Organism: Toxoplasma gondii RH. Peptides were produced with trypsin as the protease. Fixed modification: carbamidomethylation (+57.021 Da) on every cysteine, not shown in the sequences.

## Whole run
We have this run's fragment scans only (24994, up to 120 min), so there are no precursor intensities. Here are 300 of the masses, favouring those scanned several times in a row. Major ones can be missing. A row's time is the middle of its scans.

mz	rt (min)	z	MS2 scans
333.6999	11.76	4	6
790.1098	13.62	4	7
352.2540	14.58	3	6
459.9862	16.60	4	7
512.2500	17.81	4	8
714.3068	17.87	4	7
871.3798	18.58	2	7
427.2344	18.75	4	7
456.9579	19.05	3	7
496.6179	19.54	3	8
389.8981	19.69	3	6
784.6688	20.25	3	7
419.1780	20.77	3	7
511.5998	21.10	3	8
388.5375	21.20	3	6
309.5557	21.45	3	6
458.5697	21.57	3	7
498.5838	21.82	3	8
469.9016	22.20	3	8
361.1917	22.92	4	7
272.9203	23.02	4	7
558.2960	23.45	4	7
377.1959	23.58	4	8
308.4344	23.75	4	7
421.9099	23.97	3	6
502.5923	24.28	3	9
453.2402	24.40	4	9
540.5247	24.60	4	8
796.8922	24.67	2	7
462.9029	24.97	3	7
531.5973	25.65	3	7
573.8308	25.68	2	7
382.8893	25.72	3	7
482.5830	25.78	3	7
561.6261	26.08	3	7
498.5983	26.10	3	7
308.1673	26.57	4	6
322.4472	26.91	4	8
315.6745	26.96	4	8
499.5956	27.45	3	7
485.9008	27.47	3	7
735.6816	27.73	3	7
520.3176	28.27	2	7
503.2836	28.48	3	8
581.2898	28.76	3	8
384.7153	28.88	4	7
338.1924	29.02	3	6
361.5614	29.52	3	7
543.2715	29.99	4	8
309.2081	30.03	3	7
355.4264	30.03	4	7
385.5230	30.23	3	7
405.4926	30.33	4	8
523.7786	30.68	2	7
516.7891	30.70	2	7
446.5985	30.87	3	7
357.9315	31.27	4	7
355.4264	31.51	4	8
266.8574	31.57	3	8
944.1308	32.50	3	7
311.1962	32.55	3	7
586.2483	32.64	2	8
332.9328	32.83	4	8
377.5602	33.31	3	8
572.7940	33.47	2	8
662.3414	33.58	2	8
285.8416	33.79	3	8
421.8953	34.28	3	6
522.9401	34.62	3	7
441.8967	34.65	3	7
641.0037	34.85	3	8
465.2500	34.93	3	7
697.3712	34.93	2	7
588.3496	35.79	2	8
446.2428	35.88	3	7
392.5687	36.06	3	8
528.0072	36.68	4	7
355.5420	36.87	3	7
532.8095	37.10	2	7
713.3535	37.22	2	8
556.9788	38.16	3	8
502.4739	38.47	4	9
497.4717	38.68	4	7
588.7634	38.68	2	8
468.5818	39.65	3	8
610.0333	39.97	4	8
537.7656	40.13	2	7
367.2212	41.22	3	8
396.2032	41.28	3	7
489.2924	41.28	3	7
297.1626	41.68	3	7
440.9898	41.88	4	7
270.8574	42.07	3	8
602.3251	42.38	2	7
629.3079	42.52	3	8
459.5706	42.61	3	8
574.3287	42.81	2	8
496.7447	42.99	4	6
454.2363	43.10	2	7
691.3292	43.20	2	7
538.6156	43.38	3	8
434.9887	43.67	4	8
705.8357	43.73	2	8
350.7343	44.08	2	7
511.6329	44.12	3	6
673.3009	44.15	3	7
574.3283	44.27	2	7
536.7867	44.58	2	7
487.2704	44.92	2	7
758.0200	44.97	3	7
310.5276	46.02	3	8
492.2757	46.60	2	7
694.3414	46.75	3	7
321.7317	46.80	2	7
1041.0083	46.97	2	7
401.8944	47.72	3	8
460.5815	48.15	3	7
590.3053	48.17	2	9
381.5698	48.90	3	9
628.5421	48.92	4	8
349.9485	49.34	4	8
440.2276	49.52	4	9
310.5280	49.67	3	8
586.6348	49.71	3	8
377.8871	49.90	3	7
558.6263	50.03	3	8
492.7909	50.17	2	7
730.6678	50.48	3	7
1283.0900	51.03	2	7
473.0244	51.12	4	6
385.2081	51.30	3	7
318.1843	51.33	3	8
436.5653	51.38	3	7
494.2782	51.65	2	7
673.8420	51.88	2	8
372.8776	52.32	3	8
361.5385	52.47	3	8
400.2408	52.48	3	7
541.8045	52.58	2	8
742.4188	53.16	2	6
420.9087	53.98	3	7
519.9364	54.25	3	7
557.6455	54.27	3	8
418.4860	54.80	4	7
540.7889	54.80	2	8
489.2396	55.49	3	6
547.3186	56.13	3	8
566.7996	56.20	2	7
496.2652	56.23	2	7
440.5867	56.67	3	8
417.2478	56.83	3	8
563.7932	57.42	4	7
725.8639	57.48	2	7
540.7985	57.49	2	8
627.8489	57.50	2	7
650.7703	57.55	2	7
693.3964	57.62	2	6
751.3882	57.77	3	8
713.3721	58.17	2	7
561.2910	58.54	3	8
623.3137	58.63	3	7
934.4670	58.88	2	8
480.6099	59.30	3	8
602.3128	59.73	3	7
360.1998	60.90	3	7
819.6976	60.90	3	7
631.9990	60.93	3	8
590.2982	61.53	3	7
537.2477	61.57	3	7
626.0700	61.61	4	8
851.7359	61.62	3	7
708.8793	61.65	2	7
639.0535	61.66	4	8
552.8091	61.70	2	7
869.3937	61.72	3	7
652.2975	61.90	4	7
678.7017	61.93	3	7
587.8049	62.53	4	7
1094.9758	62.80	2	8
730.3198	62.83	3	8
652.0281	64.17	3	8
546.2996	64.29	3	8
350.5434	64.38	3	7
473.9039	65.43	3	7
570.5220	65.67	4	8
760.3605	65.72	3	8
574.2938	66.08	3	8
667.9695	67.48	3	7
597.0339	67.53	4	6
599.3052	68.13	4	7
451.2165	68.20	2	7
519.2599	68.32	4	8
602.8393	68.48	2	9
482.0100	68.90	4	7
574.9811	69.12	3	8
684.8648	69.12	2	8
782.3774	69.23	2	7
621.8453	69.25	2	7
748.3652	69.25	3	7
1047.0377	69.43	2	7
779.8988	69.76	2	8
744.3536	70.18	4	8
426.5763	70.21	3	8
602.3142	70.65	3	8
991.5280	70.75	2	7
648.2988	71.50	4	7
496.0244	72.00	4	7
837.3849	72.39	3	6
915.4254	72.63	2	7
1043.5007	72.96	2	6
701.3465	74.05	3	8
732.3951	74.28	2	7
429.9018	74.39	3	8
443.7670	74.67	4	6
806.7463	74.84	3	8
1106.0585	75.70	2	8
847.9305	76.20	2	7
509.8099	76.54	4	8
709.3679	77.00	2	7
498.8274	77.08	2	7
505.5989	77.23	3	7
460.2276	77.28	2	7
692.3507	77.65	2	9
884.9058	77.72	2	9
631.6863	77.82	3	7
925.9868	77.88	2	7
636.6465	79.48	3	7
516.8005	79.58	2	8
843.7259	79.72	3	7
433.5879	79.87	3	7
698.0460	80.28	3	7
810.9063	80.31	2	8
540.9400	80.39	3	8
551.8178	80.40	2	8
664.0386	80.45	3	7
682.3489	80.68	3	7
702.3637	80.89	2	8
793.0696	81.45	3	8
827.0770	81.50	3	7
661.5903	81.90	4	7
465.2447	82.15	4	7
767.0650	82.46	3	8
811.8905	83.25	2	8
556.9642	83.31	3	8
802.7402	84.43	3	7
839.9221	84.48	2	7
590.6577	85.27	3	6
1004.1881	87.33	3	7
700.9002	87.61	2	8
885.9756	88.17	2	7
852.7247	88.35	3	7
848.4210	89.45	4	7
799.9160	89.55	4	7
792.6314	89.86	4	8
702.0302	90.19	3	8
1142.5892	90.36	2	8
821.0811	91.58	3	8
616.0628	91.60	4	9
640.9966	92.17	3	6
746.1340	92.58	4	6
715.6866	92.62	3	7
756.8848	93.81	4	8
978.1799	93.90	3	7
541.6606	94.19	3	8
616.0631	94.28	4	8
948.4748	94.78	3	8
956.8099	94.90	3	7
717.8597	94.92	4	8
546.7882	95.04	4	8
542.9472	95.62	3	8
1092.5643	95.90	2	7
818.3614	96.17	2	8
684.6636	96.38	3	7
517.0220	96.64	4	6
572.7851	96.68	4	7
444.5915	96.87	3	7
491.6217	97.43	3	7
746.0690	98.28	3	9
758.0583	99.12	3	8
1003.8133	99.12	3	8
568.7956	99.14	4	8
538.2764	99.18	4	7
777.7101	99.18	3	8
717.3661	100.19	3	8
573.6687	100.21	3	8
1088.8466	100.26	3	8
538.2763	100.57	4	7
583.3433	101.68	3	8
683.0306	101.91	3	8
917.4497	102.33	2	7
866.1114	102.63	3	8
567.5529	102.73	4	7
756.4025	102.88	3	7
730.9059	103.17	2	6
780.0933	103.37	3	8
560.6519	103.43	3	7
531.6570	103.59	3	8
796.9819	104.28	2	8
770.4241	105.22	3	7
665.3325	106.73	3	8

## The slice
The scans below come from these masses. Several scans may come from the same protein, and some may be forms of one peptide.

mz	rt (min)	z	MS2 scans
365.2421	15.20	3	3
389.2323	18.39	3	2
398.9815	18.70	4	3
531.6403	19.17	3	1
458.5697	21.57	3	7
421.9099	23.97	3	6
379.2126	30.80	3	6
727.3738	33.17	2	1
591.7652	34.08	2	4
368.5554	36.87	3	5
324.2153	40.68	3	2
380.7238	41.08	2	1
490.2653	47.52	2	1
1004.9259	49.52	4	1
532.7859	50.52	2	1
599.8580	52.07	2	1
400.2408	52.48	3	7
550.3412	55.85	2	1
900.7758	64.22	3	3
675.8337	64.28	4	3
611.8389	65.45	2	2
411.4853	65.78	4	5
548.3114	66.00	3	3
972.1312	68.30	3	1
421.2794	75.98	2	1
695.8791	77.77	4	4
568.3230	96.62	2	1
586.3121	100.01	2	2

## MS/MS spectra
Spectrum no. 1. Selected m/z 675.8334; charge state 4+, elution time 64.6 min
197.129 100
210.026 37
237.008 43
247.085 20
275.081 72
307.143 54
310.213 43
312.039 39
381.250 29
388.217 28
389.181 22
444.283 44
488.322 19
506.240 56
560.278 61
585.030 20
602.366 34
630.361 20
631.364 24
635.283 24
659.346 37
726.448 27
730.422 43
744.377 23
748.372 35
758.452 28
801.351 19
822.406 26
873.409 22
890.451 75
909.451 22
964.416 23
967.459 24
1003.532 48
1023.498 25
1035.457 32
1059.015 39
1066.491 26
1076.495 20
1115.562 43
Peptide candidates:
1. NCPVLAIDNVRKEDQAELEAQCK | probable, 90%
Source protein: 60S ribosomal protein L7a (BN1205_073140, B9PKF7)
Peak identities: [(247.085, "a2"), (275.081, "b2"), (307.143, "y2"), (310.213, "internal PVL"), (381.250, "internal PVLA"), (506.240, "y4"), (635.283, "y5"), (748.372, "y6"), (909.451, "y15^2"), (1023.498, "y17^2"), (1059.015, "y18^2"), (1076.495, "y9"), (1115.562, "y19^2")]

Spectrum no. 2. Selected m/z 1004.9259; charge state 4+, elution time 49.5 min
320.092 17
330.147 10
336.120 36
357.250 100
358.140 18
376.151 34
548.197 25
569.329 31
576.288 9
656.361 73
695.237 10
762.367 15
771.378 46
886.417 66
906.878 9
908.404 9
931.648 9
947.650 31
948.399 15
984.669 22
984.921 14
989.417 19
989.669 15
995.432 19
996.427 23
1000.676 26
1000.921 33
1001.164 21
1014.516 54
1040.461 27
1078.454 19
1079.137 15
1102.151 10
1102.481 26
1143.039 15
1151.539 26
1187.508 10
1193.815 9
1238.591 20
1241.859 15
Peptide candidates: no reliable match

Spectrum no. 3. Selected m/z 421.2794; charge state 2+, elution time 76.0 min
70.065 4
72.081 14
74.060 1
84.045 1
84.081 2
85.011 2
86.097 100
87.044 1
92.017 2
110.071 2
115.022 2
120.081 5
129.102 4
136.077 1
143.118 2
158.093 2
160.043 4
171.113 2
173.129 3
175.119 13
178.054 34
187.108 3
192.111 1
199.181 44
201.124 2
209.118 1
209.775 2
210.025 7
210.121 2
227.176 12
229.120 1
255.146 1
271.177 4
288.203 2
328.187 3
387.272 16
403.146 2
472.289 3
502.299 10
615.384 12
Peptide candidates:
1. LLLDVIR | secure, 99%
Source protein: Glucose-6-phosphate 1-dehydrogenase (TGVEG_278830, B6KRW3)
Peak identities: [(72.081, "immonium V"), (86.097, "immonium L/I"), (158.093, "y1-NH3"), (175.119, "y1"), (199.181, "a2"), (201.124, "internal LD-CO"), (227.176, "b2"), (229.120, "internal LD"), (271.177, "y2-NH3"), (288.203, "y2"), (328.187, "internal LDV"), (387.272, "y3"), (502.299, "y4"), (615.384, "y5")]

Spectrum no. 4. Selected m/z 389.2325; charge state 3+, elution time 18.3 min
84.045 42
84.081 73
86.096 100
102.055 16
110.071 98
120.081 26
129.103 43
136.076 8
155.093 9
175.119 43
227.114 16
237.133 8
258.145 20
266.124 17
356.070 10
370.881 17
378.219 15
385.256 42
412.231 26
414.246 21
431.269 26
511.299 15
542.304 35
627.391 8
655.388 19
Peptide candidates:
1. SRLGQLVHQK | probable, 90%
Source protein: 60S ribosomal protein L7a (BN1205_073140, B9PKF7)
Peak identities: [(84.045, "immonium Q-NH3"), (84.081, "immonium K-NH3"), (86.096, "immonium L/I"), (110.071, "immonium H"), (129.103, "y1-H2O"), (227.114, "b2-NH3"), (237.133, "internal VH"), (258.145, "y2-NH3"), (266.124, "internal HQ"), (412.231, "y3"), (414.246, "b4"), (511.299, "y4"), (542.304, "b5"), (627.391, "a6"), (655.388, "b6")]

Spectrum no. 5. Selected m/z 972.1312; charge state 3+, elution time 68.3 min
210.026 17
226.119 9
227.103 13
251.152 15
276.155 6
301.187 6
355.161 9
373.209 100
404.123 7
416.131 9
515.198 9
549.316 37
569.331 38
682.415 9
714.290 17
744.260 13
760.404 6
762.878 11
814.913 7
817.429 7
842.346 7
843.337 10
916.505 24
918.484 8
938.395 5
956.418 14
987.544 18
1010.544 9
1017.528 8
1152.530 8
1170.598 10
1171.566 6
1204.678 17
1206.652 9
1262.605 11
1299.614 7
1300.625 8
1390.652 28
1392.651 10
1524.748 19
Peptide candidates:
1. HLLGQPNGVACDQPGAECGGDVLPVPEK | secure, 99%
Source protein: Glucose-6-phosphate 1-dehydrogenase (TGVEG_278830, B6KRW3)
Peak identities: [(226.119, "internal QP"), (227.103, "internal PE"), (251.152, "b2"), (276.155, "y2"), (355.161, "internal PGAE"), (373.209, "y3"), (404.123, "internal CDQ"), (549.316, "b5"), (569.331, "y5"), (682.415, "y6"), (760.404, "b7"), (762.878, "y15^2"), (817.429, "b8"), (916.505, "b9"), (987.544, "b10"), (1010.544, "y10"), (1170.598, "y11"), (1262.605, "b12"), (1299.614, "y12"), (1300.625, "y12 M+1"), (1390.652, "b13"), (1524.748, "y15")]

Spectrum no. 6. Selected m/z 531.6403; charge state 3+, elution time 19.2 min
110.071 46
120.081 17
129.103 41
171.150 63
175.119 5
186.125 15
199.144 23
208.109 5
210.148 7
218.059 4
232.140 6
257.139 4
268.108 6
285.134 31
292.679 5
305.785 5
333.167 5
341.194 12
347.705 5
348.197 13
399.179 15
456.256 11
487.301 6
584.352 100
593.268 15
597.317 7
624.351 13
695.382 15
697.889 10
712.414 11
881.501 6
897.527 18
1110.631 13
Peptide candidates:
1. VVFHNVGKQPSRPK | secure, 99%
Source protein: Ribosomal protein L34, putative (BN1205_068510, B9PMZ3)
Peak identities: [(110.071, "immonium H"), (120.081, "immonium F"), (129.103, "y1-H2O"), (171.150, "a2"), (186.125, "internal GK"), (199.144, "b2"), (257.139, "internal FH-CO"), (285.134, "internal FH"), (292.679, "y5^2"), (341.194, "internal PSR"), (347.705, "y6-H2O^2"), (348.197, "y6-NH3^2"), (399.179, "internal FHN"), (487.301, "y4"), (584.352, "y5"), (597.317, "b5"), (624.351, "y11^2"), (695.382, "y6-NH3"), (697.889, "y12^2"), (712.414, "y6"), (881.501, "b8"), (897.527, "y8"), (1110.631, "y10")]

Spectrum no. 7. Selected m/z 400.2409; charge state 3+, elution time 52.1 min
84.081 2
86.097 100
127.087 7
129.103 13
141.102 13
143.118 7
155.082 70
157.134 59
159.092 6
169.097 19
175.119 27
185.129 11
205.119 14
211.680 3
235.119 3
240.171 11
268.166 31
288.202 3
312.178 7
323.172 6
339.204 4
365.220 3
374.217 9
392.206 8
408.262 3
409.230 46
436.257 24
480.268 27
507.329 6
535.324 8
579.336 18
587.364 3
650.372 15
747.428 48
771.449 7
Peptide candidates:
1. ALPGIPAVAPHR | secure, 99%
Source protein: Ribosomal protein L34, putative (BN1205_068510, B9PMZ3)
Peak identities: [(86.097, "immonium L/I"), (127.087, "internal PG-CO"), (141.102, "internal PA-CO"), (155.082, "internal PG"), (157.134, "a2"), (169.097, "internal PA"), (175.119, "y1"), (185.129, "b2"), (205.119, "y3^2"), (235.119, "internal PH"), (268.166, "internal LPG"), (312.178, "y2"), (339.204, "b4"), (365.220, "internal PGIP"), (374.217, "y7^2"), (392.206, "y3-NH3"), (409.230, "y3"), (436.257, "internal PGIPA"), (480.268, "y4"), (535.324, "internal PGIPAV"), (579.336, "y5"), (650.372, "y6"), (747.428, "y7")]

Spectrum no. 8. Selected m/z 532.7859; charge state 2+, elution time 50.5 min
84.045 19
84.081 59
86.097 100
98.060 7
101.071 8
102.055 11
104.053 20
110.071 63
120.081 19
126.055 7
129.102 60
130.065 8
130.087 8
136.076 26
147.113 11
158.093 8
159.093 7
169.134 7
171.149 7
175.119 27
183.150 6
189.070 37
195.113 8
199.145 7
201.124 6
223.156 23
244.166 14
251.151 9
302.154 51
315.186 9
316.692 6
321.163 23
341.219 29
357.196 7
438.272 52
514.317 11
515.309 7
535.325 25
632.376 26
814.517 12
Peptide candidates:
1. MGLMPPPPPK | secure, 99%
Source protein: U4/U6 small nuclear ribonucleoprotein, putative (BN1205_070080, A0A0F7V9Y0)
Peak identities: [(84.081, "immonium K-NH3"), (86.097, "immonium L/I"), (104.053, "immonium M"), (129.102, "y1-H2O"), (130.087, "y1-NH3"), (147.113, "y1"), (189.070, "b2"), (195.113, "internal PP"), (244.166, "y2"), (302.154, "b3"), (316.692, "y6^2"), (341.219, "y3"), (438.272, "y4"), (535.325, "y5"), (632.376, "y6")]

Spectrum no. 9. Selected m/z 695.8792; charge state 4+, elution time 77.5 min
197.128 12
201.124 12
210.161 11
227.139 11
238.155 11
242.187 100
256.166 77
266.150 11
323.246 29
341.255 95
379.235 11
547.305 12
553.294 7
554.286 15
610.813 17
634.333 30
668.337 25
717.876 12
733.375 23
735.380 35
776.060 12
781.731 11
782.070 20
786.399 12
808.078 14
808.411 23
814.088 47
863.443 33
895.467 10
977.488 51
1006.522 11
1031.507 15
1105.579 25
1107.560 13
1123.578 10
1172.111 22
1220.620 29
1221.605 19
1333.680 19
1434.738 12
Peptide candidates:
1. LKVPPAINQFTHTLDKNQTSQLMR | secure, 99%
Source protein: 60S ribosomal protein L7a (BN1205_073140, B9PKF7)
Peak identities: [(197.128, "internal VP"), (242.187, "b2"), (266.150, "internal PPA"), (323.246, "b3-H2O"), (341.255, "b3"), (379.235, "internal PPAI"), (547.305, "y4"), (553.294, "y9^2"), (610.813, "y10^2"), (634.333, "y5"), (717.876, "y12^2"), (735.380, "y6"), (781.731, "y20^3"), (782.070, "y20^3 M+1"), (786.399, "y13^2"), (814.088, "y21^3"), (863.443, "y7"), (977.488, "y8"), (1031.507, "y17^2"), (1105.579, "y9"), (1123.578, "y19^2"), (1172.111, "y20^2"), (1220.620, "y10"), (1333.680, "y11"), (1434.738, "y12")]

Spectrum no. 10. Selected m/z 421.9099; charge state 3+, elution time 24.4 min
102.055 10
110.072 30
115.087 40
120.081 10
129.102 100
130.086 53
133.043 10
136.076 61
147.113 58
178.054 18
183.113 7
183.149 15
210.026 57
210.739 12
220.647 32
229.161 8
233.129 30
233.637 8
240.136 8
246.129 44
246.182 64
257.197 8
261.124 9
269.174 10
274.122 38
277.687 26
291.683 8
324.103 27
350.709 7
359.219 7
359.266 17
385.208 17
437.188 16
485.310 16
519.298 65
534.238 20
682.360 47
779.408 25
Peptide candidates:
1. KKEVPYCIVK | secure, 99%
Source protein: 60S ribosomal protein L7a (BN1205_073140, B9PKF7)
Peak identities: [(102.055, "immonium E"), (129.102, "b2^2"), (130.086, "y1-NH3"), (133.043, "immonium C(cam)"), (136.076, "immonium Y"), (147.113, "y1"), (233.129, "internal PY-CO"), (246.129, "internal CI-CO"), (246.182, "y2"), (257.197, "b2"), (261.124, "internal PY"), (274.122, "internal CI"), (291.683, "b5^2"), (324.103, "internal YC"), (359.266, "y3"), (437.188, "internal YCI"), (485.310, "b4"), (519.298, "y4"), (534.238, "internal PYCI"), (682.360, "y5"), (779.408, "y6")]

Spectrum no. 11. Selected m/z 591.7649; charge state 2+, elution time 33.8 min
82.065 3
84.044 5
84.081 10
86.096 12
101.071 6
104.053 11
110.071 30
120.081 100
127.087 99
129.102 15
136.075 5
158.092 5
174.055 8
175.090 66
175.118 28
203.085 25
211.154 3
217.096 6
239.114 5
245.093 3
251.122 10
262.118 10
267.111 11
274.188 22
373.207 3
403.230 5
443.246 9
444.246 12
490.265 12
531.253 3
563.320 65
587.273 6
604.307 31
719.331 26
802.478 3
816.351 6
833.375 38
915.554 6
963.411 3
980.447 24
Peptide candidates:
1. AMFNDNSEVR | secure, 99%
Source protein: 60S ribosomal protein L7a (BN1205_073140, B9PKF7)
Peak identities: [(84.044, "immonium E-H2O"), (104.053, "immonium M"), (120.081, "immonium F"), (158.092, "y1-NH3"), (175.090, "a2"), (175.118, "y1"), (203.085, "b2"), (262.118, "internal FN"), (274.188, "y2"), (403.230, "y3"), (490.265, "y4"), (587.273, "y5-NH3"), (604.307, "y5"), (719.331, "y6"), (816.351, "y7-NH3"), (833.375, "y7"), (963.411, "y8-NH3"), (980.447, "y8")]

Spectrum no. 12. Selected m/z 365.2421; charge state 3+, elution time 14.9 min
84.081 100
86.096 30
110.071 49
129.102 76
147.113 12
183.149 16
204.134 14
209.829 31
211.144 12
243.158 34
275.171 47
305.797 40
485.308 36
Peptide candidates:
1. KKLPAAPLAGK | secure, 99%
Source protein: 60S ribosomal protein L7a (BN1205_073140, B9PKF7)
Peak identities: [(84.081, "immonium K-NH3"), (86.096, "immonium L/I"), (129.102, "b2^2"), (147.113, "y1"), (183.149, "internal LP-CO"), (204.134, "y2"), (211.144, "internal LP"), (243.158, "y5^2"), (275.171, "y3"), (485.308, "y5")]

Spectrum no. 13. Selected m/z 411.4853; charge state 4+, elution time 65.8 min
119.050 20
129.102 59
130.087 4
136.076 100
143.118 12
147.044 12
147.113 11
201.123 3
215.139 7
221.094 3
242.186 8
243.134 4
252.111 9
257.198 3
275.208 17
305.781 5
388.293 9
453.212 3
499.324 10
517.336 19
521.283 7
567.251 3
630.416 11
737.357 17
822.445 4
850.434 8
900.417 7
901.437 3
Peptide candidates:
1. YGINHVTDLIEIKK | secure, 99%
Source protein: 60S ribosomal protein L7a (BN1205_073140, B9PKF7)
Peak identities: [(129.102, "y1-H2O"), (130.087, "y1-NH3"), (136.076, "immonium Y"), (147.113, "y1"), (201.123, "internal VT"), (215.139, "internal IE-CO"), (221.094, "b2"), (242.186, "internal IK"), (243.134, "internal IE"), (252.111, "internal NH"), (257.198, "y2-H2O"), (275.208, "y2"), (388.293, "y3"), (453.212, "internal HVTD"), (499.324, "y4-H2O"), (517.336, "y4"), (630.416, "y5"), (900.417, "b8")]

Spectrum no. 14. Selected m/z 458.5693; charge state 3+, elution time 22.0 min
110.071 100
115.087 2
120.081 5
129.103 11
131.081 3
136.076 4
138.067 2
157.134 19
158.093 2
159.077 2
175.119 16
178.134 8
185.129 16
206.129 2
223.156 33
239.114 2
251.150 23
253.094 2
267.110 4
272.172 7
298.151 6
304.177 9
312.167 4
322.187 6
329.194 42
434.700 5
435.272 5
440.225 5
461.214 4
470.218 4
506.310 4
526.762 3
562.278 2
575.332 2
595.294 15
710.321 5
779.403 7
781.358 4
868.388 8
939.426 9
Peptide candidates:
1. HLALASADHEPGR | secure, 99%
Source protein: Glucose-6-phosphate 1-dehydrogenase (TGVEG_278830, B6KRW3)
Peak identities: [(110.071, "immonium H"), (131.081, "internal AS-CO"), (157.134, "internal LA-CO"), (158.093, "y1-NH3"), (159.077, "internal AS"), (175.119, "y1"), (185.129, "internal LA"), (223.156, "a2"), (239.114, "internal HE-CO"), (251.150, "b2"), (253.094, "internal DH"), (267.110, "internal HE"), (298.151, "y5^2"), (304.177, "b3-H2O"), (312.167, "y3-NH3"), (322.187, "b3"), (329.194, "y3"), (434.700, "y8^2"), (435.272, "b4"), (440.225, "y4-H2O"), (461.214, "y9-H2O^2"), (470.218, "y9^2"), (506.310, "b5"), (526.762, "y10^2"), (562.278, "y11^2"), (575.332, "b6-H2O"), (595.294, "y5"), (710.321, "y6"), (779.403, "b8"), (781.358, "y7"), (868.388, "y8"), (939.426, "y9")]

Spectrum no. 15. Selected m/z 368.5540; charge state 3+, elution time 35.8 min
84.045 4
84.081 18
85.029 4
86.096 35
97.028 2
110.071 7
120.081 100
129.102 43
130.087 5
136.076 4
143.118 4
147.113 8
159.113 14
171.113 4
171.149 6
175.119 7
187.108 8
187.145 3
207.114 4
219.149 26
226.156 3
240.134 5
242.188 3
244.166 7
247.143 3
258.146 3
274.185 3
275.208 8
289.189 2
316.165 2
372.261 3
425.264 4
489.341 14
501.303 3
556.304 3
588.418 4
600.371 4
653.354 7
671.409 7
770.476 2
Peptide candidates:
1. FSVVAVEKPK | secure, 99%
Source protein: Aquarius, putative (BN1205_099500, A0A0F7V597)
Peak identities: [(84.045, "immonium E-H2O"), (84.081, "immonium K-NH3"), (120.081, "immonium F"), (129.102, "y1-H2O"), (130.087, "y1-NH3"), (147.113, "y1"), (207.114, "a2"), (226.156, "y2-H2O"), (244.166, "y2"), (316.165, "b3-H2O"), (372.261, "y3"), (501.303, "y4"), (600.371, "y5"), (671.409, "y6"), (770.476, "y7")]

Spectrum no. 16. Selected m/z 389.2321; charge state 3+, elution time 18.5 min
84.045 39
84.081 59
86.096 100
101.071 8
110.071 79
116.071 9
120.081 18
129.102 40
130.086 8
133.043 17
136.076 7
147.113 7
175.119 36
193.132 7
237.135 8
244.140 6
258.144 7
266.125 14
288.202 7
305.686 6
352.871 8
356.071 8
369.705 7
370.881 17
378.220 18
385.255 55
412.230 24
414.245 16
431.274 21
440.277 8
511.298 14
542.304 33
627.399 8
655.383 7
Same precursor as scan 4 and at about the same time. Shared peaks include that scan's b4, b5, b6, y3 and y4.
Peptide candidates:
1. SRLGQLVHQK | secure, 99%
Source protein: 60S ribosomal protein L7a (BN1205_073140, B9PKF7)
Peak identities: [(84.045, "immonium Q-NH3"), (84.081, "immonium K-NH3"), (86.096, "immonium L/I"), (101.071, "immonium Q"), (110.071, "immonium H"), (129.102, "y1-H2O"), (130.086, "y1-NH3"), (147.113, "y1"), (237.135, "internal VH"), (244.140, "b2"), (258.144, "y2-NH3"), (266.125, "internal HQ"), (412.230, "y3"), (414.245, "b4"), (511.298, "y4"), (542.304, "b5"), (655.383, "b6")]

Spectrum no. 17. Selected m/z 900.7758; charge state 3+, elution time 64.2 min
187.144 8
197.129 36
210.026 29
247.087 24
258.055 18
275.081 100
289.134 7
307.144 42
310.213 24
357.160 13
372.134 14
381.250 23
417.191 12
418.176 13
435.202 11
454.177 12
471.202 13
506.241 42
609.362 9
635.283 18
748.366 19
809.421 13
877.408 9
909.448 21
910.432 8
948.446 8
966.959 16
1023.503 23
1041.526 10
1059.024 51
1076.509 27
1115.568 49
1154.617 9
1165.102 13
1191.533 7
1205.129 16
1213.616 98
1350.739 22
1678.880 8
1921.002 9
Same neutral mass as scan 1, at another charge and at about the same time. Shared peaks include that scan's y4, y5, y6, y9, y15^2, y17^2, y18^2 and y19^2.
Peptide candidates:
1. NCPVLAIDNVRKEDQAELEAQCK | secure, 99%
Source protein: 60S ribosomal protein L7a (BN1205_073140, B9PKF7)
Peak identities: [(197.129, "internal PV"), (247.087, "a2"), (258.055, "b2-NH3"), (275.081, "b2"), (289.134, "y2-H2O"), (307.144, "y2"), (310.213, "internal PVL"), (357.160, "internal CPV"), (372.134, "b3"), (381.250, "internal PVLA"), (417.191, "y3-H2O"), (418.176, "y3-NH3"), (435.202, "y3"), (454.177, "b4-NH3"), (471.202, "b4"), (506.241, "y4"), (609.362, "internal PVLAID"), (635.283, "y5"), (748.366, "y6"), (809.421, "y21^3"), (877.408, "y7"), (909.448, "y15^2"), (948.446, "y8"), (966.959, "y16^2"), (1023.503, "y17^2"), (1059.024, "y18^2"), (1076.509, "y9"), (1115.568, "y19^2"), (1165.102, "y20^2"), (1191.533, "y10"), (1213.616, "y21^2")]

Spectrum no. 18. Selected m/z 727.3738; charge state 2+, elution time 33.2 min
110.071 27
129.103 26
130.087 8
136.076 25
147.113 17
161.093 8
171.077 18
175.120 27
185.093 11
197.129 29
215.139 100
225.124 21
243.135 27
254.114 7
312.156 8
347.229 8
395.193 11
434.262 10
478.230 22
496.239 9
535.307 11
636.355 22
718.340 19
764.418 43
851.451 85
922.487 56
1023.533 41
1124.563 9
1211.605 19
Peptide candidates:
1. ELSTTASGATTSSLK | secure, 99%
Source protein: Uncharacterized protein (BN1205_104260, V4Z8V4)
Peak identities: [(129.103, "y1-H2O"), (130.087, "y1-NH3"), (147.113, "y1"), (215.139, "a2"), (225.124, "b2-H2O"), (243.135, "b2"), (312.156, "b3-H2O"), (347.229, "y3"), (434.262, "y4"), (535.307, "y5"), (636.355, "y6"), (764.418, "y8"), (851.451, "y9"), (922.487, "y10"), (1023.533, "y11"), (1211.605, "y13")]

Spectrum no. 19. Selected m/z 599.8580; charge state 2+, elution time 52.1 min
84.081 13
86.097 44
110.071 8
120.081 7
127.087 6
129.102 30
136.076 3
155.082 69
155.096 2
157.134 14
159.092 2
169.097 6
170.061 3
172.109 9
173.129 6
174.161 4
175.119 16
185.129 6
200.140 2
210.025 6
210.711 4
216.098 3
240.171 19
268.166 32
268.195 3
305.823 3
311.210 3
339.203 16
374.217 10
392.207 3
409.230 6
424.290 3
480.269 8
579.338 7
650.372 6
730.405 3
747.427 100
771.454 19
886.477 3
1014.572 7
Same neutral mass as scan 7, at another charge and at about the same time. Recurring here: scan 7's b4, y1, y3, y4, y5, y6, y7 and y7^2.
Peptide candidates:
1. ALPGIPAVAPHR | secure, 99%
Source protein: Ribosomal protein L34, putative (BN1205_068510, B9PMZ3)
Peak identities: [(86.097, "immonium L/I"), (110.071, "immonium H"), (127.087, "internal PG-CO"), (155.082, "internal PG"), (157.134, "a2"), (169.097, "internal PA"), (175.119, "y1"), (185.129, "b2"), (268.166, "internal LPG"), (311.210, "a4"), (339.203, "b4"), (374.217, "y7^2"), (392.207, "y3-NH3"), (409.230, "y3"), (480.269, "y4"), (579.338, "y5"), (650.372, "y6"), (730.405, "y7-NH3"), (747.427, "y7")]

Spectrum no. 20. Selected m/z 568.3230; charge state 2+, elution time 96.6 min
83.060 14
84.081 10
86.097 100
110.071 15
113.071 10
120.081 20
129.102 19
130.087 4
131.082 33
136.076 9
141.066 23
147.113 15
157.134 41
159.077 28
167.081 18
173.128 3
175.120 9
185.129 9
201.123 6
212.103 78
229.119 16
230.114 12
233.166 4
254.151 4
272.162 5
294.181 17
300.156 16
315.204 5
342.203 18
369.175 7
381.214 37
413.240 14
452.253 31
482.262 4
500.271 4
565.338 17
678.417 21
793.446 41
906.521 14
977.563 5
Peptide candidates:
1. ASAIDLLASFK | secure, 99%
Source protein: Glucose-6-phosphate 1-dehydrogenase (TGVEG_278830, B6KRW3)
Peak identities: [(84.081, "immonium K-NH3"), (86.097, "immonium L/I"), (120.081, "immonium F"), (129.102, "y1-H2O"), (130.087, "y1-NH3"), (131.082, "a2"), (141.066, "b2-H2O"), (147.113, "y1"), (157.134, "internal AI-CO"), (159.077, "b2"), (185.129, "internal AI"), (201.123, "internal ID-CO"), (212.103, "b3-H2O"), (229.119, "internal ID"), (230.114, "b3"), (254.151, "internal SAI-H2O"), (272.162, "internal SAI"), (294.181, "y2"), (300.156, "internal AID"), (342.203, "internal IDL"), (381.214, "y3"), (413.240, "internal AIDL"), (452.253, "y4"), (565.338, "y5"), (678.417, "y6"), (793.446, "y7"), (906.521, "y8"), (977.563, "y9")]

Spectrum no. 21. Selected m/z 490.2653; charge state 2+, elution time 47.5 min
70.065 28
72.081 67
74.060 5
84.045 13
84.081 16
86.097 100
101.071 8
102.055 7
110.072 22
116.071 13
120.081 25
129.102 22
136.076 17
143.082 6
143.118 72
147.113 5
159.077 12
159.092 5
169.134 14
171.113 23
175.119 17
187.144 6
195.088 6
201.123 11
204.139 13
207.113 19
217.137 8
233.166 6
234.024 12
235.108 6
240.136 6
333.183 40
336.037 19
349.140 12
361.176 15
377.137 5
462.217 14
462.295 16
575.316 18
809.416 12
Peptide candidates:
1. AVSFLEASR | probable, 95%
Source protein: Ras family domain-containing protein (BN1205_077210, B9PLD0)
Peak identities: [(72.081, "immonium V"), (84.045, "immonium E-H2O"), (86.097, "immonium L/I"), (102.055, "immonium E"), (120.081, "immonium F"), (143.118, "a2"), (159.077, "internal AS"), (171.113, "b2"), (175.119, "y1"), (207.113, "internal SF-CO"), (235.108, "internal SF"), (240.136, "b3-H2O"), (575.316, "y5"), (809.416, "y7")]

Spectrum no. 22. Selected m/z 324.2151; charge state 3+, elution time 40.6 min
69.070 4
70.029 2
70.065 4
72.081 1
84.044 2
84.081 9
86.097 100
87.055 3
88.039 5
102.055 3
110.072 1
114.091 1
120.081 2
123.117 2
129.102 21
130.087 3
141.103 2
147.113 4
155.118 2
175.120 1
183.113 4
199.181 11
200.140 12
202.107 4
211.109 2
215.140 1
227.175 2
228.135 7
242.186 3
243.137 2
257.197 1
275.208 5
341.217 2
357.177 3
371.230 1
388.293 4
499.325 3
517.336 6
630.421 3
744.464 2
Peptide candidates:
1. LINIELKK | secure, 99%
Source protein: 60S ribosomal protein L7a (BN1205_073140, B9PKF7)
Peak identities: [(84.044, "immonium E-H2O"), (84.081, "immonium K-NH3"), (86.097, "immonium L/I"), (87.055, "immonium N"), (102.055, "immonium E"), (129.102, "y1-H2O"), (130.087, "y1-NH3"), (147.113, "y1"), (199.181, "a2"), (200.140, "internal IN-CO"), (215.140, "internal IE-CO"), (227.175, "b2"), (228.135, "internal IN"), (242.186, "internal LK"), (243.137, "internal IE"), (257.197, "y2-H2O"), (275.208, "y2"), (341.217, "b3"), (357.177, "internal NIE"), (371.230, "internal ELK"), (388.293, "y3"), (499.325, "y4-H2O"), (517.336, "y4"), (630.421, "y5"), (744.464, "y6")]

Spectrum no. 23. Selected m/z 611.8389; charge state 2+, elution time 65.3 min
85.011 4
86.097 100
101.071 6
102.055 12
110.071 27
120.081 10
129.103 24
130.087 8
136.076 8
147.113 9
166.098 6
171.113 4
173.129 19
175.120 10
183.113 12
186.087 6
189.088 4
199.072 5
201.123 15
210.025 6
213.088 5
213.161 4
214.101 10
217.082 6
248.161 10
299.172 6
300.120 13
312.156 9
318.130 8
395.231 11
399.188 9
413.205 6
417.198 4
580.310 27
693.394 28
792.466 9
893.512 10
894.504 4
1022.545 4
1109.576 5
Peptide candidates:
1. ISETVLGQFTK | secure, 99%
Source protein: Glucose-6-phosphate 1-dehydrogenase (TGVEG_278830, B6KRW3)
Peak identities: [(86.097, "immonium L/I"), (101.071, "immonium Q"), (102.055, "immonium E"), (120.081, "immonium F"), (129.103, "y1-H2O"), (130.087, "y1-NH3"), (147.113, "y1"), (171.113, "internal LG"), (173.129, "a2"), (183.113, "b2-H2O"), (186.087, "internal GQ"), (189.088, "internal SE-CO"), (199.072, "internal SE-H2O"), (201.123, "b2"), (213.161, "internal VL"), (217.082, "internal SE"), (248.161, "y2"), (299.172, "internal LGQ"), (300.120, "internal SET-H2O"), (312.156, "b3-H2O"), (318.130, "internal SET"), (395.231, "y3"), (413.205, "b4-H2O"), (417.198, "internal SETV"), (580.310, "y5"), (693.394, "y6"), (792.466, "y7"), (893.512, "y8"), (1022.545, "y9"), (1109.576, "y10")]

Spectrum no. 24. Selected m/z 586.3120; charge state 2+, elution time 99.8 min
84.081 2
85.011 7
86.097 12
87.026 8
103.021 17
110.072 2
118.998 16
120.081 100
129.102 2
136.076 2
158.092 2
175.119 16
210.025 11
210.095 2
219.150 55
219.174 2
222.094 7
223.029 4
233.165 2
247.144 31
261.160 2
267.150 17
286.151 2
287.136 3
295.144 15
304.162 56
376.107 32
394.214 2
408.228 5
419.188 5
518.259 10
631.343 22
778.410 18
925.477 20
Peptide candidates:
1. VFFFLVDER | secure, 99%
Source protein: Glucose-6-phosphate 1-dehydrogenase (TGVEG_278830, B6KRW3)
Peak identities: [(86.097, "immonium L/I"), (120.081, "immonium F"), (158.092, "y1-NH3"), (175.119, "y1"), (219.150, "a2"), (233.165, "internal FL-CO"), (247.144, "b2"), (261.160, "internal FL"), (267.150, "internal FF-CO"), (286.151, "y2-H2O"), (287.136, "y2-NH3"), (295.144, "internal FF"), (304.162, "y2"), (394.214, "b3"), (408.228, "internal FFL"), (419.188, "y3"), (518.259, "y4"), (631.343, "y5"), (778.410, "y6"), (925.477, "y7")]

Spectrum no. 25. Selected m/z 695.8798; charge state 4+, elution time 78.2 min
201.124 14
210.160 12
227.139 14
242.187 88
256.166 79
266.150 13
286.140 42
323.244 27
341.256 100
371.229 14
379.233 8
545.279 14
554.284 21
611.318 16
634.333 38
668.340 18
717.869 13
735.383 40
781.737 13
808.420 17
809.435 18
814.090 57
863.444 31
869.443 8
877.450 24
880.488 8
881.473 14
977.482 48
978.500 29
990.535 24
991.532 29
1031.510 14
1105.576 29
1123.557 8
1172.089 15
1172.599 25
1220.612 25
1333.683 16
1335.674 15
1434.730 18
The same precursor as scan 9. Recurring here: scan 9's y11, y12, y12^2, y17^2, y19^2, y20^2, y20^3 and y21^3.
Peptide candidates:
1. LKVPPAINQFTHTLDKNQTSQLMR | secure, 99%
Source protein: 60S ribosomal protein L7a (BN1205_073140, B9PKF7)
Peak identities: [(242.187, "b2"), (266.150, "internal PPA"), (323.244, "b3-H2O"), (341.256, "b3"), (379.233, "internal PPAI"), (634.333, "y5"), (717.869, "y12^2"), (735.383, "y6"), (781.737, "y20^3"), (814.090, "y21^3"), (863.444, "y7"), (977.482, "y8"), (1031.510, "y17^2"), (1105.576, "y9"), (1123.557, "y19^2"), (1172.089, "y20^2"), (1172.599, "y20^2 M+1"), (1220.612, "y10"), (1333.683, "y11"), (1434.730, "y12")]

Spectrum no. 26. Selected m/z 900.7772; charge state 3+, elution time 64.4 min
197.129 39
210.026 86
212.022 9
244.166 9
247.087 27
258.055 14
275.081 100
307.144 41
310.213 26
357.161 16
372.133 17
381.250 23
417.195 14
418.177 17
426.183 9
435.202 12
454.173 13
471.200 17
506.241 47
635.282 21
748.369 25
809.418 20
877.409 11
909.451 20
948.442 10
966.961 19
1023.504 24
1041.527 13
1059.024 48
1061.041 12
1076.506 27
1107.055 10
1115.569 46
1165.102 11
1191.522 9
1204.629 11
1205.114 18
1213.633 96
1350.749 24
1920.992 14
The same precursor as scan 17 and at about the same time. The peaks in common include scan 17's y15^2, y16^2, y17^2, y18^2, y19^2, y20^2, y21^2 and y21^3.
Peptide candidates:
1. NCPVLAIDNVRKEDQAELEAQCK | secure, 99%
Source protein: 60S ribosomal protein L7a (BN1205_073140, B9PKF7)
Peak identities: [(197.129, "internal PV"), (247.087, "a2"), (258.055, "b2-NH3"), (275.081, "b2"), (307.144, "y2"), (310.213, "internal PVL"), (357.161, "internal CPV"), (372.133, "b3"), (381.250, "internal PVLA"), (417.195, "y3-H2O"), (418.177, "y3-NH3"), (435.202, "y3"), (454.173, "b4-NH3"), (471.200, "b4"), (506.241, "y4"), (635.282, "y5"), (748.369, "y6"), (809.418, "y21^3"), (877.409, "y7"), (909.451, "y15^2"), (948.442, "y8"), (966.961, "y16^2"), (1023.504, "y17^2"), (1059.024, "y18^2"), (1076.506, "y9"), (1107.055, "y19-NH3^2"), (1115.569, "y19^2"), (1165.102, "y20^2"), (1191.522, "y10"), (1204.629, "y21-H2O^2"), (1205.114, "y21-NH3^2"), (1213.633, "y21^2")]

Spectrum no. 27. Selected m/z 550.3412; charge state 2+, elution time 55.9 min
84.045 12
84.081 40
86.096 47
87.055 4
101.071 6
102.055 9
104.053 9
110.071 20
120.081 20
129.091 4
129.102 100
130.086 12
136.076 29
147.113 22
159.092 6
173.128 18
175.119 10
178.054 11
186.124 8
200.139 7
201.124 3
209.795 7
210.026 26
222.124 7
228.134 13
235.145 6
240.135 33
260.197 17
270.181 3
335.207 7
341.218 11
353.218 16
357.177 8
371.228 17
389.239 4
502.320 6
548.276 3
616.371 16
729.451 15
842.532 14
Peptide candidates:
1. EKLINIELK | secure, 99%
Source protein: 60S ribosomal protein L7a (BN1205_073140, B9PKF7)
Peak identities: [(84.045, "immonium E-H2O"), (84.081, "immonium K-NH3"), (86.096, "immonium L/I"), (87.055, "immonium N"), (102.055, "a1"), (129.102, "y1-H2O"), (130.086, "y1-NH3"), (147.113, "y1"), (240.135, "b2-H2O"), (260.197, "y2"), (341.218, "internal LIN"), (353.218, "b3-H2O"), (357.177, "internal NIE"), (371.228, "b3"), (389.239, "y3"), (502.320, "y4"), (616.371, "y5"), (729.451, "y6"), (842.532, "y7")]

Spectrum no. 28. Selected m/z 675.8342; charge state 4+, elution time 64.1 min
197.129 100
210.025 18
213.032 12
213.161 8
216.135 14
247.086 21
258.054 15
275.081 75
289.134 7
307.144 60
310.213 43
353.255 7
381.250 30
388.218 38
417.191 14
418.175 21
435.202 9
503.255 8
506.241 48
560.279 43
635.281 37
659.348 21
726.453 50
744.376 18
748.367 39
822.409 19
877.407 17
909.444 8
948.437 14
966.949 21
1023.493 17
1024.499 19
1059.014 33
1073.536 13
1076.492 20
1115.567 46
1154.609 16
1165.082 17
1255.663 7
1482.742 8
Same neutral mass as scan 26, in a different charge state and at about the same time. The peaks in common include scan 26's y8, y9, y15^2, y16^2, y17^2, y18^2, y19^2 and y20^2.
Peptide candidates:
1. NCPVLAIDNVRKEDQAELEAQCK | secure, 99%
Source protein: 60S ribosomal protein L7a (BN1205_073140, B9PKF7)
Peak identities: [(197.129, "internal PV"), (213.161, "internal VL"), (247.086, "a2"), (258.054, "b2-NH3"), (275.081, "b2"), (289.134, "y2-H2O"), (307.144, "y2"), (310.213, "internal PVL"), (381.250, "internal PVLA"), (417.191, "y3-H2O"), (418.175, "y3-NH3"), (435.202, "y3"), (506.241, "y4"), (635.281, "y5"), (748.367, "y6"), (877.407, "y7"), (909.444, "y15^2"), (948.437, "y8"), (966.949, "y16^2"), (1023.493, "y17^2"), (1024.499, "b18-H2O^2"), (1059.014, "y18^2"), (1076.492, "y9"), (1115.567, "y19^2"), (1165.082, "y20^2")]

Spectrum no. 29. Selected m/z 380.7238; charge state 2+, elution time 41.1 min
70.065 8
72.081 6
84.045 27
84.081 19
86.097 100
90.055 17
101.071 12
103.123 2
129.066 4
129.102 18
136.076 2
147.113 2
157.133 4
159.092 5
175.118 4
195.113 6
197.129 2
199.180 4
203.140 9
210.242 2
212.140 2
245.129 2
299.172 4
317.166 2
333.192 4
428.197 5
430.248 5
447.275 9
Peptide candidates:
1. KMGLQLA | secure, 98%
Source protein: 60S ribosomal protein L7a (BN1205_073140, B9PKF7)
Peak identities: [(84.045, "immonium Q-NH3"), (84.081, "immonium K-NH3"), (86.097, "immonium L/I"), (90.055, "y1"), (101.071, "immonium Q"), (203.140, "y2"), (299.172, "internal GLQ"), (317.166, "b3"), (430.248, "b4")]

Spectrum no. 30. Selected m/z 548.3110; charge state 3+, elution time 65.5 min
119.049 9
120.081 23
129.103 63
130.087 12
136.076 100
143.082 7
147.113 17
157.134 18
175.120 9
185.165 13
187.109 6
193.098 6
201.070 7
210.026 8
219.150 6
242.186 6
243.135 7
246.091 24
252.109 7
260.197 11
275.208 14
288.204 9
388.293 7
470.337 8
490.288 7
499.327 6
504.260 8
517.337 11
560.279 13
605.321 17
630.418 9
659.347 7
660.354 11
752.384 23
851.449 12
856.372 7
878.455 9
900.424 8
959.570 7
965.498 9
Same neutral mass as scan 13, in a different charge state and at about the same time. Recurring here: scan 13's b8, y1, y2, y3, y4 and y5.
Peptide candidates:
1. YGINHVTDLIEIKK | secure, 99%
Source protein: 60S ribosomal protein L7a (BN1205_073140, B9PKF7)
Peak identities: [(129.103, "y1-H2O"), (130.087, "y1-NH3"), (136.076, "immonium Y"), (147.113, "y1"), (193.098, "a2"), (275.208, "y2"), (388.293, "y3"), (499.327, "y4-H2O"), (517.337, "y4"), (630.418, "y5"), (900.424, "b8"), (959.570, "y8")]
Probable co-eluting peptide: MNVFDTELK/2 at m/z 548.77, with b2 246.091, y2 260.197, y4 490.288, y6 752.384, y7 851.449, y8 965.498

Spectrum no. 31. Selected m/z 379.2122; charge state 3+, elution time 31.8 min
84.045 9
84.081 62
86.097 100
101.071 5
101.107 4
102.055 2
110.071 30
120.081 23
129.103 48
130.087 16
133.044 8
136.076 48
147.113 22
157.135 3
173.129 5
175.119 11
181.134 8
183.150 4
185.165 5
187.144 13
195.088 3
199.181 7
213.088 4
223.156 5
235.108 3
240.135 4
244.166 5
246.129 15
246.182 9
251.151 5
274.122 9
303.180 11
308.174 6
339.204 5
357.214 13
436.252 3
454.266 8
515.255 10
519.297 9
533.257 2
Compared with scan 10, the neutral mass is about 128.09 Da lighter. Shared peaks include scan 10's y1, y2 and y4. Shifted by that mass: scan 10's b4 to 357.214 (b3 here).
Peptide candidates:
1. KEVPYCIVK | secure, 99%
Source protein: 60S ribosomal protein L7a (BN1205_073140, B9PKF7)
Peak identities: [(84.045, "immonium E-H2O"), (84.081, "immonium K-NH3"), (86.097, "immonium L/I"), (101.107, "a1"), (102.055, "immonium E"), (129.103, "y1-H2O"), (130.087, "y1-NH3"), (133.044, "immonium C(cam)"), (136.076, "immonium Y"), (147.113, "y1"), (240.135, "b2-H2O"), (246.129, "internal CI-CO"), (246.182, "y2"), (274.122, "internal CI"), (339.204, "b3-H2O"), (357.214, "b3"), (436.252, "b4-H2O"), (454.266, "b4"), (519.297, "y4")]

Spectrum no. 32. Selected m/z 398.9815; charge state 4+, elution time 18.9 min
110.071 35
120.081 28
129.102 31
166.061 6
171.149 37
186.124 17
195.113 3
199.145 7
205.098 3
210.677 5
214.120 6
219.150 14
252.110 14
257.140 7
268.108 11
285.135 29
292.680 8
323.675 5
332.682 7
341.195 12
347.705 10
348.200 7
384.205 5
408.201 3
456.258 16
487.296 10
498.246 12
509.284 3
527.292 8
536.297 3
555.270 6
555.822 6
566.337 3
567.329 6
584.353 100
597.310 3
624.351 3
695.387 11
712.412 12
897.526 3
Same neutral mass as scan 6, in a different charge state and at about the same time. Shared peaks include that scan's b2, b5, y4, y5, y5^2, y6, y8 and y11^2.
Peptide candidates:
1. VVFHNVGKQPSRPK | secure, 99%
Source protein: Ribosomal protein L34, putative (BN1205_068510, B9PMZ3)
Peak identities: [(110.071, "immonium H"), (120.081, "immonium F"), (129.102, "y1-H2O"), (171.149, "a2"), (186.124, "internal GK"), (199.145, "b2"), (214.120, "internal NV"), (252.110, "internal HN"), (257.140, "internal FH-CO"), (285.135, "internal FH"), (292.680, "y5^2"), (341.195, "internal PSR"), (347.705, "y6-H2O^2"), (348.200, "y6-NH3^2"), (384.205, "internal VFH"), (408.201, "internal HNVG"), (487.296, "y4"), (498.246, "internal VFHN"), (555.822, "y10^2"), (566.337, "y5-H2O"), (567.329, "y5-NH3"), (584.353, "y5"), (597.310, "b5"), (624.351, "y11^2"), (695.387, "y6-NH3"), (712.412, "y6"), (897.526, "y8")]

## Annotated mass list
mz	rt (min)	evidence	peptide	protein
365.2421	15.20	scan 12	KKLPAAPLAGK	60S ribosomal protein L7a (B9PKF7)
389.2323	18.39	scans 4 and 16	SRLGQLVHQK	60S ribosomal protein L7a (B9PKF7)
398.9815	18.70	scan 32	VVFHNVGKQPSRPK	Ribosomal protein L34, putative (B9PMZ3)
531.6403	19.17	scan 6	VVFHNVGKQPSRPK	Ribosomal protein L34, putative (B9PMZ3)
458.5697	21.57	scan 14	HLALASADHEPGR	Glucose-6-phosphate 1-dehydrogenase (B6KRW3)
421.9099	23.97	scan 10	KKEVPYCIVK	60S ribosomal protein L7a (B9PKF7)
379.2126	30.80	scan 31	KEVPYCIVK	60S ribosomal protein L7a (B9PKF7)
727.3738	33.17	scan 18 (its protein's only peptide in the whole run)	ELSTTASGATTSSLK	Uncharacterized protein (V4Z8V4) (rests on one peptide)
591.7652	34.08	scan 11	AMFNDNSEVR	60S ribosomal protein L7a (B9PKF7)
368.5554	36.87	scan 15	FSVVAVEKPK	Aquarius, putative (A0A0F7V597)
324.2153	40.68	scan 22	LINIELKK	60S ribosomal protein L7a (B9PKF7)
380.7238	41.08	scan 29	KMGLQLA	60S ribosomal protein L7a (B9PKF7)
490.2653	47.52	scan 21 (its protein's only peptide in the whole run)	AVSFLEASR	Ras family domain-containing protein (B9PLD0) (rests on one peptide)
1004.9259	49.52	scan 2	not assigned	-
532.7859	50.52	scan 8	MGLMPPPPPK	U4/U6 small nuclear ribonucleoprotein, putative (A0A0F7V9Y0)
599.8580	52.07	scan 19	ALPGIPAVAPHR	Ribosomal protein L34, putative (B9PMZ3)
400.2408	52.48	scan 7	ALPGIPAVAPHR	Ribosomal protein L34, putative (B9PMZ3)
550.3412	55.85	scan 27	EKLINIELK	60S ribosomal protein L7a (B9PKF7)
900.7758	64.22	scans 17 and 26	NCPVLAIDNVRKEDQAELEAQCK	60S ribosomal protein L7a (B9PKF7)
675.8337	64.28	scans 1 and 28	NCPVLAIDNVRKEDQAELEAQCK	60S ribosomal protein L7a (B9PKF7)
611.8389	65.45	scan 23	ISETVLGQFTK	Glucose-6-phosphate 1-dehydrogenase (B6KRW3)
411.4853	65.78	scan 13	YGINHVTDLIEIKK	60S ribosomal protein L7a (B9PKF7)
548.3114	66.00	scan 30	YGINHVTDLIEIKK	60S ribosomal protein L7a (B9PKF7)
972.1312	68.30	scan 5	HLLGQPNGVACDQPGAECGGDVLPVPEK	Glucose-6-phosphate 1-dehydrogenase (B6KRW3)
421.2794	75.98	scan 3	LLLDVIR	Glucose-6-phosphate 1-dehydrogenase (B6KRW3)
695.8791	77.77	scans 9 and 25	LKVPPAINQFTHTLDKNQTSQLMR	60S ribosomal protein L7a (B9PKF7)
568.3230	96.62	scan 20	ASAIDLLASFK	Glucose-6-phosphate 1-dehydrogenase (B6KRW3)
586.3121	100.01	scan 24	VFFFLVDER	Glucose-6-phosphate 1-dehydrogenase (B6KRW3)

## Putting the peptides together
- Scans 1, 4, 9, 10, 11, 12, 13, 16, 17, 22, 25, 26, 27, 28, 29, 30 and 31: 11 peptides of 60S ribosomal protein L7a (BN1205_073140, B9PKF7). These scans cover residues 19-29, 82-105, 145-158, 183-192, 195-227, 231-240 and 260-276 of its 276 residues.
- Scans 3, 5, 14, 20, 23 and 24: 6 peptides of Glucose-6-phosphate 1-dehydrogenase (TGVEG_278830, B6KRW3). These scans cover residues 124-136, 168-176, 193-220, 446-456, 655-665 and 796-802 of its 878 residues.
- Scans 6, 7, 19 and 32: 2 peptides of Ribosomal protein L34, putative (BN1205_068510, B9PMZ3). These scans cover residues 30-43 and 50-61 of its 134 residues.